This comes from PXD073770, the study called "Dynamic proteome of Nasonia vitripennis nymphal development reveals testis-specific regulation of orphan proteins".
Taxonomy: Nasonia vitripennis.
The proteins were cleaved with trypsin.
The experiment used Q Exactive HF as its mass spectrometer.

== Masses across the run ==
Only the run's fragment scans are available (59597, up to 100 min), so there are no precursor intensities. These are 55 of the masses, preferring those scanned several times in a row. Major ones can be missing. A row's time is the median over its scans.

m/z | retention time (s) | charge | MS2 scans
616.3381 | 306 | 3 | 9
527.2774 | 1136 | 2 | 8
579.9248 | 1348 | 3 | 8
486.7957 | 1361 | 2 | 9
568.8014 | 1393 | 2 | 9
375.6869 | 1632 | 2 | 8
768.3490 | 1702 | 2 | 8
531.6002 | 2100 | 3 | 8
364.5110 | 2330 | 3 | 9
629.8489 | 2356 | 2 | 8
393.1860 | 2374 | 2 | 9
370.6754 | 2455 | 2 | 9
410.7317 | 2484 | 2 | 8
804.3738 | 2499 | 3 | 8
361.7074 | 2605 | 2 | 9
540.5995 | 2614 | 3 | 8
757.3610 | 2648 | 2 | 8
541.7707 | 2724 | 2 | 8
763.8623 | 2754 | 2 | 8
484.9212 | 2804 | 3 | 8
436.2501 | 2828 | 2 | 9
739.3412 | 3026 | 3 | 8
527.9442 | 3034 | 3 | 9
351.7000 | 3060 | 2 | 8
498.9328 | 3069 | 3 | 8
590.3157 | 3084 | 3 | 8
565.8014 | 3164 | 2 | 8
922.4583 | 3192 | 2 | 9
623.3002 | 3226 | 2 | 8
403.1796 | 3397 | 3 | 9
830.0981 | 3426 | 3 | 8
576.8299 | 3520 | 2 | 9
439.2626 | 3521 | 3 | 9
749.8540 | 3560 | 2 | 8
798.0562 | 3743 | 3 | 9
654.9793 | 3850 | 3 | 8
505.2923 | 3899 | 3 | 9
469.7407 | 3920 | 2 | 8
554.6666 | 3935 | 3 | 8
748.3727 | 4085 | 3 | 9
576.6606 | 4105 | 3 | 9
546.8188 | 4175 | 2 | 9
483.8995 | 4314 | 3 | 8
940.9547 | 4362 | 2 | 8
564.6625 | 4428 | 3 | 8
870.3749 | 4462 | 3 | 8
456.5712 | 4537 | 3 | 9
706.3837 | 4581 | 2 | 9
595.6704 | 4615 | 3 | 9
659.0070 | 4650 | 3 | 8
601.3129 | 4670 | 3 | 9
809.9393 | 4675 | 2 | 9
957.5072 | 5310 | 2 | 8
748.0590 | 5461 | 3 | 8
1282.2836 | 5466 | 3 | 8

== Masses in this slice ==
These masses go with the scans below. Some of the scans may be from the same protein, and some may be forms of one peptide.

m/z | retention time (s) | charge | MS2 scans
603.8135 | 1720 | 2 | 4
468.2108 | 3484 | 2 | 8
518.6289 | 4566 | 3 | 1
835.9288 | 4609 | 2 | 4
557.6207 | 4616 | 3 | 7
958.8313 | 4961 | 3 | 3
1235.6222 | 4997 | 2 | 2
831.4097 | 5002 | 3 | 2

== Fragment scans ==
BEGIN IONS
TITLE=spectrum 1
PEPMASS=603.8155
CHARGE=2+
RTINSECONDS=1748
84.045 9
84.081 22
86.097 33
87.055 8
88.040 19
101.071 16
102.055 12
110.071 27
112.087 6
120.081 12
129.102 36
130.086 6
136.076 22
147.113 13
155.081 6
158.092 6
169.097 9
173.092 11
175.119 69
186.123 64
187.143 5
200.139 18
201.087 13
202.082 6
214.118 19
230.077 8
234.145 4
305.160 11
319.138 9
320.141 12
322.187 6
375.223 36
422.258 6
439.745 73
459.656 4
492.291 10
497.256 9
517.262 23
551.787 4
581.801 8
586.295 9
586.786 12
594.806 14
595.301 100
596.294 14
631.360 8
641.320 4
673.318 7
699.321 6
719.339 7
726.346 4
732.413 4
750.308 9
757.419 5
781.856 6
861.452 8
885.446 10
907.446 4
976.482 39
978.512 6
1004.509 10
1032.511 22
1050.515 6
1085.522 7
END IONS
Ion assignments: 175.12 is y1 +R; 322.19 is y2 +F; 492.29 is y4 +AV; 375.22 is y6²⁺ +TR; 439.75 is y7²⁺ +E; 497.26 is y8²⁺ +D; 214.12 is b2 +NV; 885.45 is b8; 1032.51 is b9 +F; 158.09 is y1-NH3; 305.16 is y2-NH3; 631.36 is y5-NH3; 732.41 is y6-NH3; 861.45 is y7-NH3; 976.48 is y8-NH3; 87.06 is a1; 186.12 is a2; 1004.51 is a9; 594.81 is precursor-H2O²⁺; 595.30 is precursor-NH3²⁺; 84.05 is imm. E-H2O; 88.04 is imm. D; 102.06 is imm. E; 112.09 is imm. R-NH3; 120.08 is imm. F
Potential peptides: {"NVDETRAVFR": "99%"}
Protein: Uncharacterized protein (100118565, A0A7M6UW47)

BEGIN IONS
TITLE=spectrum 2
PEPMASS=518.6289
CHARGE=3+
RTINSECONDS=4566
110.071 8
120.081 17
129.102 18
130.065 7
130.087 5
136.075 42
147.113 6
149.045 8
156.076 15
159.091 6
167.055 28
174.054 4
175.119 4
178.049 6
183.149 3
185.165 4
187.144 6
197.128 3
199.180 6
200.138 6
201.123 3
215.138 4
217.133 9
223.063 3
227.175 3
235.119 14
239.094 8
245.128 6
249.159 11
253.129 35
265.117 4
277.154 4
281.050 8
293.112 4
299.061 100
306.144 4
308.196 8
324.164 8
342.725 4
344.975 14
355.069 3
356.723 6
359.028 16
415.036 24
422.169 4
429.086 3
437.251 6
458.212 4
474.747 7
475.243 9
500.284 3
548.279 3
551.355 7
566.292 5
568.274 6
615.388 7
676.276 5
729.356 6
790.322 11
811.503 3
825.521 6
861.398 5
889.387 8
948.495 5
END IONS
Ion assignments: 156.08 is y1 +H; 253.13 is y2 +P; 324.16 is y3 +A; 437.25 is y4 +I; 566.29 is y5 +E; 729.36 is y6 +Y; 277.15 is b2 +YI; 615.39 is b5 +KLP; 308.20 is b5²⁺; 356.72 is b6²⁺ +P; 825.52 is b7 +L; 235.12 is y2-H2O; 548.28 is y5-H2O; 249.16 is a2; 110.07 is imm. H; 136.08 is imm. Y
Potential peptides: {"YIKLPPLYEIAPH": "99%"}
Protein: Uncharacterized protein (100118565, A0A7M6UW47)

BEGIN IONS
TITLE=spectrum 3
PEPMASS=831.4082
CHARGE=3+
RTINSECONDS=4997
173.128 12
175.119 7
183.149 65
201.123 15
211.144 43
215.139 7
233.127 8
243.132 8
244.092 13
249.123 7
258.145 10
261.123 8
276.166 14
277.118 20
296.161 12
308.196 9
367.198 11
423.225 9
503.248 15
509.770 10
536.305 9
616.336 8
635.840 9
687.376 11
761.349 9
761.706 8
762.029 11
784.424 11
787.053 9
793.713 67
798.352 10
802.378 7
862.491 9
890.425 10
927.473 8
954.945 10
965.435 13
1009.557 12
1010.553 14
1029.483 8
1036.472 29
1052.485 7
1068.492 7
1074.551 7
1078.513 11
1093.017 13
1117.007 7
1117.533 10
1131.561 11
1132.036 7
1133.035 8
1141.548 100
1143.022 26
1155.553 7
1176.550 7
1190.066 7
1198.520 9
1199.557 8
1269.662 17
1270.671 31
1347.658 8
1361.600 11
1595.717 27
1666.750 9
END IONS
Ion assignments: 423.23 is y3 +FEK; 536.31 is y4 +L; 1198.52 is y9; 1361.60 is y10 +Y; 1595.72 is y12 +PH; 798.35 is y12²⁺; 1666.75 is y13 +A; 890.43 is y14²⁺ +I; 954.95 is y15²⁺ +E; 1036.47 is y16²⁺ +Y; 1093.02 is y17²⁺ +L; 1141.55 is y18²⁺ +P; 1190.07 is y19²⁺ +P; 793.71 is y19³⁺; 211.14 is b2 +LP; 308.20 is b3 +P; 258.15 is y2-H2O; 1133.04 is y18-NH3²⁺; 183.15 is a2; 215.14 is internal EI-CO; 243.13 is internal EI; 249.12 is internal FE-CO; 277.12 is internal FE; 503.25 is internal PLYE; 616.34 is internal PLYEI
Potential peptides: {"LPPLYEIAPHYFYNSELFEK and a sodium ion in place of a proton (+21.982 Da), position not fixed by the fragments": "90%"}
Protein: Uncharacterized protein (100118565, A0A7M6UW47)

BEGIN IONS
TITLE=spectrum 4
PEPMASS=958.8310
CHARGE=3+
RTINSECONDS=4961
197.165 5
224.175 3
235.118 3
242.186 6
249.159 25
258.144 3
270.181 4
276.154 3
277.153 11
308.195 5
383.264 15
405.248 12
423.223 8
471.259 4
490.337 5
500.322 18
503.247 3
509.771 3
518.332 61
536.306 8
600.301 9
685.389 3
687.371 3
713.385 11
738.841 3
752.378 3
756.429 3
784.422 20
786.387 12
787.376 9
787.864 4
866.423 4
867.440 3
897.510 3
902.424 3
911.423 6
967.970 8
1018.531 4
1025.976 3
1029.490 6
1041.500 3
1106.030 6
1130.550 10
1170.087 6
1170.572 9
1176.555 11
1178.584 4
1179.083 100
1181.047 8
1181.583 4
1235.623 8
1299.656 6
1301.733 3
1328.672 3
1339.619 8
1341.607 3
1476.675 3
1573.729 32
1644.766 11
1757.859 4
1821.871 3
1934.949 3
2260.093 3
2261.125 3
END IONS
Compared with scan 2, the neutral mass is about 1320.61 Da heavier. Recurring here: scan 2's b2 and b5²⁺. Moved by the same mass: scan 2's y1 to 1476.68 (y11 here), y2 to 1573.73 (y12 here), y3 to 1644.77 (y13 here), y4 to 1757.86 (y14 here).
Ion assignments: 276.15 is y2 +EK; 423.22 is y3 +F; 536.31 is y4 +L; 752.38 is y6 +SE; 866.42 is y7 +N; 1029.49 is y8 +Y; 1176.56 is y9 +F; 1339.62 is y10 +Y; 1476.68 is y11 +H; 738.84 is y11²⁺; 1573.73 is y12 +P; 1644.77 is y13 +A; 1757.86 is y14 +I; 2260.09 is y18; 1130.55 is y18²⁺; 1179.08 is y19²⁺ +P; 1235.62 is y20²⁺ +L; 1299.66 is y21²⁺ +K; 277.15 is b2 +YI; 405.25 is b3 +K; 518.33 is b4 +L; 308.20 is b5²⁺ +P; 1170.09 is b19²⁺; 258.14 is y2-H2O; 1170.57 is y19-NH3²⁺; 500.32 is b4-H2O; 249.16 is a2; 490.34 is a4; 235.12 is internal PH; 242.19 is internal IK; 471.26 is internal PPLY; 503.25 is internal PLYE; 600.30 is internal PPLYE; 687.37 is internal PLYEIA; 713.39 is internal PPLYEI
Potential peptides: {"YIKLPPLYEIAPHYFYNSELFEK": "99%"}
Protein: Uncharacterized protein (100118565, A0A7M6UW47)

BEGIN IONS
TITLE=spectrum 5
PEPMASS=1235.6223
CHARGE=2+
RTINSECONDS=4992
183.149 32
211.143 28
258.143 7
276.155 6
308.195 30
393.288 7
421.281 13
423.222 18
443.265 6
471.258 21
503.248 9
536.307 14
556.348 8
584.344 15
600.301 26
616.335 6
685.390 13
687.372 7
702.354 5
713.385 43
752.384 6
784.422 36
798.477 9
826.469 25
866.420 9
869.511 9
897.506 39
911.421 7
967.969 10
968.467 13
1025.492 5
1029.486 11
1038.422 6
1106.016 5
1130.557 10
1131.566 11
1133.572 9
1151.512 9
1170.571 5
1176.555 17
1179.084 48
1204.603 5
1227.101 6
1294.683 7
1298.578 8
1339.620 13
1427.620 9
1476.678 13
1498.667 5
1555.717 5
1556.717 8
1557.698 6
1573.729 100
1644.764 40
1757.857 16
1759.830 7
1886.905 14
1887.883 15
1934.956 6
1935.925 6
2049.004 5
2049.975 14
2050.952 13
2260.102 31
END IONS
Compared with scan 3, the neutral mass is about 21.97 Da lighter. The peaks in common include scan 3's b2, b3, y3 and y4. Shifted by that mass, divided by the ion's charge: that scan's y9 to 1176.56, y10 to 1339.62, y12 to 1573.73, y13 to 1644.76, y16²⁺ to 1025.49.
Ion assignments: 276.16 is y2 +EK; 423.22 is y3 +F; 536.31 is y4 +L; 752.38 is y6 +SE; 866.42 is y7 +N; 1029.49 is y8 +Y; 1176.56 is y9 +F; 1339.62 is y10 +Y; 1476.68 is y11 +H; 1573.73 is y12 +P; 1644.76 is y13 +A; 1757.86 is y14 +I; 1886.91 is y15 +E; 2049.98 is y16 +Y; 1025.49 is y16²⁺; 2260.10 is y18 +PL; 1130.56 is y18²⁺; 1179.08 is y19²⁺ +P; 211.14 is b2 +LP; 308.20 is b3 +P; 421.28 is b4 +L; 584.34 is b5 +Y; 713.39 is b6 +E; 826.47 is b7 +I; 897.51 is b8 +A; 1294.68 is b11 +PHY; 967.97 is b16²⁺; 258.14 is y2-H2O; 1555.72 is y12-H2O; 1556.72 is y12-NH3; 1170.57 is y19-NH3²⁺; 183.15 is a2; 393.29 is a4; 556.35 is a5; 685.39 is a6; 798.48 is a7; 869.51 is a8; 1227.10 is precursor-NH3²⁺; 471.26 is internal PPLY; 503.25 is internal PLYE; 600.30 is internal PPLYE; 616.34 is internal PLYEI; 687.37 is internal PLYEIA; 968.47 is b16²⁺ iso1
Potential peptides: {"LPPLYEIAPHYFYNSELFEK": "99%"}
Protein: Uncharacterized protein (100118565, A0A7M6UW47)

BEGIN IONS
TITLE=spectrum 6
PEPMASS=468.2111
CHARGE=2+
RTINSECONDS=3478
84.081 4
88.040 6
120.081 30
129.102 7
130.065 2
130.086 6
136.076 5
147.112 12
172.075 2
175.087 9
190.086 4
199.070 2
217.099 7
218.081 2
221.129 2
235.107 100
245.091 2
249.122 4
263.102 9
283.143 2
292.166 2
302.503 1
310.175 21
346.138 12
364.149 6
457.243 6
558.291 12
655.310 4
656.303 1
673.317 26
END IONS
Ion assignments: 147.11 is y1 +K; 310.18 is y2 +Y; 457.24 is y3 +F; 558.29 is y4 +T; 673.32 is y5 +D; 263.10 is b2 +DF; 129.10 is y1-H2O; 130.09 is y1-NH3; 292.17 is y2-H2O; 655.31 is y5-H2O; 245.09 is b2-H2O; 88.04 is a1; 235.11 is a2; 221.13 is internal TF-CO; 249.12 is internal TF; 346.14 is internal FDT-H2O; 364.15 is internal FDT; 84.08 is imm. K-NH3; 120.08 is imm. F; 136.08 is imm. Y
Potential peptides: {"DFDTFYK": "99%"}
Protein: Uncharacterized protein (100118565, A0A7M6UW47)

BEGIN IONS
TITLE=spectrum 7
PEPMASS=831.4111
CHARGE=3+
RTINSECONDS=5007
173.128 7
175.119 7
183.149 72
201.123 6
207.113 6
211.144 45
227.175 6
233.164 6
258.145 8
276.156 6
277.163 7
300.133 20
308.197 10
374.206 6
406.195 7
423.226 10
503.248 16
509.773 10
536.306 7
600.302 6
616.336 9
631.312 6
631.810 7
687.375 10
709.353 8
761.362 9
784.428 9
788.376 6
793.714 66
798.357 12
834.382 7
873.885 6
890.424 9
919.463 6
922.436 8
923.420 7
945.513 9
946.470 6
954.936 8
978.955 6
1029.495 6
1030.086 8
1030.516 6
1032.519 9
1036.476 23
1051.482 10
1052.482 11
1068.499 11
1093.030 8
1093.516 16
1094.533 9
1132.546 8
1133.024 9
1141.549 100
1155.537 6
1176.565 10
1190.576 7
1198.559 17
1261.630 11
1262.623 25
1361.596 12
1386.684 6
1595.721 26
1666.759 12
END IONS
Same precursor as scan 3 and at about the same time. The peaks in common include scan 3's y12²⁺, y13, y14²⁺, y15²⁺, y16²⁺, y17²⁺, y18²⁺ and y19³⁺.
Ion assignments: 276.16 is y2 +EK; 423.23 is y3 +F; 536.31 is y4 +L; 1051.48 is y8; 1198.56 is y9 +F; 1361.60 is y10 +Y; 1595.72 is y12 +PH; 798.36 is y12²⁺; 1666.76 is y13 +A; 890.42 is y14²⁺ +I; 954.94 is y15²⁺ +E; 1036.48 is y16²⁺ +Y; 1093.03 is y17²⁺ +L; 1141.55 is y18²⁺ +P; 761.36 is y18³⁺; 793.71 is y19³⁺ +P; 211.14 is b2 +LP; 308.20 is b3 +P; 978.96 is b16²⁺; 258.15 is y2-H2O; 406.20 is y3-NH3; 1132.55 is y18-H2O²⁺; 1133.02 is y18-NH3²⁺; 183.15 is a2; 374.21 is internal PLY; 503.25 is internal PLYE; 600.30 is internal PPLYE; 616.34 is internal PLYEI; 687.38 is internal PLYEIA; 1052.48 is y8 iso1
Potential peptides: {"LPPLYEIAPHYFYNSELFEK with a sodium ion in place of a proton (+21.982 Da) (unlocalised)": "90%"}
Protein: Uncharacterized protein (100118565, A0A7M6UW47)

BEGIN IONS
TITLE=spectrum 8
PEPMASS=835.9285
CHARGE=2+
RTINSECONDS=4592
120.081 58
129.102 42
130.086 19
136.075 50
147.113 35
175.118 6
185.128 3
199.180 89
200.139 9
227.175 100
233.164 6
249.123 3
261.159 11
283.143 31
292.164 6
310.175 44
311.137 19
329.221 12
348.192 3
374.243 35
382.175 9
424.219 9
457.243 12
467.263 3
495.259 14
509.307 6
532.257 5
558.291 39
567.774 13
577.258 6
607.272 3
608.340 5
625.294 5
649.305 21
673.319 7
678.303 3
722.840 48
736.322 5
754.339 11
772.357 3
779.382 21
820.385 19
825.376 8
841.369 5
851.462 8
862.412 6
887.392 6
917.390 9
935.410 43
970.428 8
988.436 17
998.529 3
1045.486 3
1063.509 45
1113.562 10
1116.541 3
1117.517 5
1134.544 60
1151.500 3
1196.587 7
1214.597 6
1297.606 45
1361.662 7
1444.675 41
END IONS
Relative to scan 6, the neutral mass is about 735.43 Da heavier. The peaks in common include scan 6's y1, y2, y3, y4 and y5. Moved by the same mass: that scan's b2 to 998.53 (b8 here).
Ion assignments: 147.11 is y1 +K; 310.18 is y2 +Y; 457.24 is y3 +F; 558.29 is y4 +T; 673.32 is y5 +D; 820.39 is y6 +F; 935.41 is y7 +D; 1063.51 is y8 +K; 532.26 is y8²⁺; 1134.54 is y9 +A; 567.77 is y9²⁺; 1297.61 is y10 +Y; 649.31 is y10²⁺; 1444.68 is y11 +F; 722.84 is y11²⁺; 779.38 is y12²⁺ +L; 227.18 is b2 +IL; 374.24 is b3 +F; 608.34 is b5 +YA; 851.46 is b7 +KD; 998.53 is b8 +F; 1113.56 is b9 +D; 1214.60 is b10 +T; 1361.66 is b11 +F; 129.10 is y1-H2O; 130.09 is y1-NH3; 292.16 is y2-H2O; 1045.49 is y8-H2O; 1116.54 is y9-H2O; 1117.52 is y9-NH3; 1196.59 is b10-H2O; 199.18 is a2; 200.14 is internal AK; 233.16 is internal LF-CO; 249.12 is internal TF; 261.16 is internal LF; 283.14 is internal FY-CO; 311.14 is internal FY; 382.18 is internal FYA; 424.22 is internal LFY; 495.26 is internal LFYA; 120.08 is imm. F; 136.08 is imm. Y
Potential peptides: {"ILFYAKDFDTFYK": "99%"}
Protein: Uncharacterized protein (100118565, A0A7M6UW47)

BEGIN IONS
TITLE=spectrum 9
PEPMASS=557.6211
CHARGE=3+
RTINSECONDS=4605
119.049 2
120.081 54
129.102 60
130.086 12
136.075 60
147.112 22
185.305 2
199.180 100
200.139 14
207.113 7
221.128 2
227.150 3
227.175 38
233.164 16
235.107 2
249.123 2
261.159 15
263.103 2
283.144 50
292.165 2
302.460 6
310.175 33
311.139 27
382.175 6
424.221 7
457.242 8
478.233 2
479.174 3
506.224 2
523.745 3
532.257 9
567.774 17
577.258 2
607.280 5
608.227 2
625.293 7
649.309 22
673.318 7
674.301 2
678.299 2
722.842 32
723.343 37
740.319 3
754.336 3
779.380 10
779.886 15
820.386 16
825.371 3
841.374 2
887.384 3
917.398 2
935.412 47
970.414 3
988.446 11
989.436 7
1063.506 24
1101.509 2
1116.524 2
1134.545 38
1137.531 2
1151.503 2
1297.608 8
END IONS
The same neutral mass as scan 8, at another charge and at about the same time. Shared peaks include that scan's y8, y8²⁺, y9, y9²⁺, y10, y10²⁺, y11²⁺ and y12²⁺.
Ion assignments: 147.11 is y1 +K; 310.18 is y2 +Y; 457.24 is y3 +F; 673.32 is y5 +DT; 820.39 is y6 +F; 935.41 is y7 +D; 1063.51 is y8 +K; 532.26 is y8²⁺; 1134.55 is y9 +A; 567.77 is y9²⁺; 1297.61 is y10 +Y; 649.31 is y10²⁺; 722.84 is y11²⁺ +F; 779.38 is y12²⁺ +L; 227.18 is b2 +IL; 129.10 is y1-H2O; 130.09 is y1-NH3; 292.17 is y2-H2O; 917.40 is y7-H2O; 523.75 is y8-NH3²⁺; 1116.52 is y9-H2O; 199.18 is a2; 200.14 is internal AK; 207.11 is internal YA-CO; 221.13 is internal TF-CO; 233.16 is internal LF-CO; 235.11 is internal YA; 249.12 is internal TF; 261.16 is internal LF; 263.10 is internal DF; 283.14 is internal FY-CO; 311.14 is internal FY; 382.18 is internal FYA; 424.22 is internal LFY; 479.17 is internal DFDT; 506.22 is internal KDFD; 120.08 is imm. F; 136.08 is imm. Y; 723.34 is y11²⁺ iso1; 779.89 is y12²⁺ iso1
Potential peptides: {"ILFYAKDFDTFYK": "99%"}
Protein: Uncharacterized protein (100118565, A0A7M6UW47)

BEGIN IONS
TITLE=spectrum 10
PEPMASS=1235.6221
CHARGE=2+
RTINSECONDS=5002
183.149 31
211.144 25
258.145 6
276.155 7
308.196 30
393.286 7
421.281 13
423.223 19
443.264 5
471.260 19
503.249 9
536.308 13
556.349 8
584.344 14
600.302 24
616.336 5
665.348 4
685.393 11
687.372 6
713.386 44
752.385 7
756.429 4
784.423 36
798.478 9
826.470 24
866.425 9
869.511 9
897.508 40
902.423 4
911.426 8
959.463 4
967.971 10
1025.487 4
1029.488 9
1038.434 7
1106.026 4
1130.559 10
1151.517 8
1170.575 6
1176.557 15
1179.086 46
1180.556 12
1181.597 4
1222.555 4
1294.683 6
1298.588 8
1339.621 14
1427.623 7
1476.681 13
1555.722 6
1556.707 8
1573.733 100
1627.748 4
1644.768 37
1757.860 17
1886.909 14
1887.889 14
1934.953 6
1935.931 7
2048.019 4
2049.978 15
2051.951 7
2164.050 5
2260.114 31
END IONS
Same precursor as scan 5 and at about the same time. The peaks in common include that scan's y12, y13, y14, y15, y16²⁺, y18, y18²⁺ and y19²⁺.
Ion assignments: 276.16 is y2 +EK; 423.22 is y3 +F; 536.31 is y4 +L; 665.35 is y5 +E; 752.39 is y6 +S; 866.43 is y7 +N; 1029.49 is y8 +Y; 1176.56 is y9 +F; 1339.62 is y10 +Y; 1476.68 is y11 +H; 1573.73 is y12 +P; 1644.77 is y13 +A; 1757.86 is y14 +I; 1886.91 is y15 +E; 1025.49 is y16²⁺ +Y; 2260.11 is y18 +PL; 1130.56 is y18²⁺; 1179.09 is y19²⁺ +P; 211.14 is b2 +LP; 308.20 is b3 +P; 421.28 is b4 +L; 584.34 is b5 +Y; 713.39 is b6 +E; 826.47 is b7 +I; 897.51 is b8 +A; 1294.68 is b11 +PHY; 967.97 is b16²⁺; 2048.02 is b17 +L; 258.15 is y2-H2O; 1555.72 is y12-H2O; 1556.71 is y12-NH3; 1627.75 is y13-NH3; 1170.58 is y19-NH3²⁺; 959.46 is b16-NH3²⁺; 183.15 is a2; 393.29 is a4; 556.35 is a5; 685.39 is a6; 798.48 is a7; 869.51 is a8; 471.26 is internal PPLY; 503.25 is internal PLYE; 600.30 is internal PPLYE; 616.34 is internal PLYEI; 687.37 is internal PLYEIA
Potential peptides: {"LPPLYEIAPHYFYNSELFEK": "99%"}
Protein: Uncharacterized protein (100118565, A0A7M6UW47)

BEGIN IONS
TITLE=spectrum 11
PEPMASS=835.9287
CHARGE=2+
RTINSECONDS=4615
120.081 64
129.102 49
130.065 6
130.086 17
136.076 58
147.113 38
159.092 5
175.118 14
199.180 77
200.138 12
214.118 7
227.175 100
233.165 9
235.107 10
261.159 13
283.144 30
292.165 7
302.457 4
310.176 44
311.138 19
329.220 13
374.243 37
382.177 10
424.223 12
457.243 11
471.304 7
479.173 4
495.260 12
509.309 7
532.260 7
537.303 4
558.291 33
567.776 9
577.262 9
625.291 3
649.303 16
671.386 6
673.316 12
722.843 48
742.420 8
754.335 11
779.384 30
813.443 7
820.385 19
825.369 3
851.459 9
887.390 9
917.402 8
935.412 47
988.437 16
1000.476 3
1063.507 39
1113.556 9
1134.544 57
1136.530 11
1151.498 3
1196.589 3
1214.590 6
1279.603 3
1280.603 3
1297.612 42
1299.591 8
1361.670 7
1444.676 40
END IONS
The same precursor as scan 8 and at about the same time. Recurring here: that scan's y8²⁺, y9, y9²⁺, y10, y10²⁺, y11, y11²⁺ and y12²⁺.
Ion assignments: 147.11 is y1 +K; 310.18 is y2 +Y; 457.24 is y3 +F; 558.29 is y4 +T; 673.32 is y5 +D; 820.39 is y6 +F; 935.41 is y7 +D; 1063.51 is y8 +K; 532.26 is y8²⁺; 1134.54 is y9 +A; 567.78 is y9²⁺; 1297.61 is y10 +Y; 649.30 is y10²⁺; 1444.68 is y11 +F; 722.84 is y11²⁺; 779.38 is y12²⁺ +L; 227.18 is b2 +IL; 374.24 is b3 +F; 537.30 is b4 +Y; 851.46 is b7 +AKD; 1113.56 is b9 +FD; 1361.67 is b11 +TF; 129.10 is y1-H2O; 130.09 is y1-NH3; 292.17 is y2-H2O; 917.40 is y7-H2O; 1279.60 is y10-H2O; 1196.59 is b10-H2O; 199.18 is a2; 509.31 is a4; 200.14 is internal AK; 233.17 is internal LF-CO; 235.11 is internal YA; 261.16 is internal LF; 283.14 is internal FY-CO; 311.14 is internal FY; 382.18 is internal FYA; 424.22 is internal LFY; 479.17 is internal DFDT; 495.26 is internal LFYA; 120.08 is imm. F; 136.08 is imm. Y; 1280.60 is y10-H2O iso1
Potential peptides: {"ILFYAKDFDTFYK": "99%"}
Protein: Uncharacterized protein (100118565, A0A7M6UW47)

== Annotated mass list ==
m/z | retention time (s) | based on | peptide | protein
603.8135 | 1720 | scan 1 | NVDETRAVFR | Uncharacterized protein (A0A7M6UW47)
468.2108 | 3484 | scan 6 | DFDTFYK | Uncharacterized protein (A0A7M6UW47)
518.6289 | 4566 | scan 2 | YIKLPPLYEIAPH | Uncharacterized protein (A0A7M6UW47)
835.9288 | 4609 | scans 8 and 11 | ILFYAKDFDTFYK | Uncharacterized protein (A0A7M6UW47)
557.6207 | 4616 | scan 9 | ILFYAKDFDTFYK | Uncharacterized protein (A0A7M6UW47)
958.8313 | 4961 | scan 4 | YIKLPPLYEIAPHYFYNSELFEK | Uncharacterized protein (A0A7M6UW47)
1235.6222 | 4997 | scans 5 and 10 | LPPLYEIAPHYFYNSELFEK | Uncharacterized protein (A0A7M6UW47)
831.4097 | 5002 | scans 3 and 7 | LPPLYEIAPHYFYNSELFEK with a sodium ion in place of a proton (+21.982 Da); the site is not settled | Uncharacterized protein (A0A7M6UW47)

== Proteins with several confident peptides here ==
- Scans 1, 2, 3, 4, 5, 6, 7, 8, 9, 10 and 11: 6 peptides of Uncharacterized protein (100118565, A0A7M6UW47). These scans cover residues 103-125 and 155-177 of its 683 residues.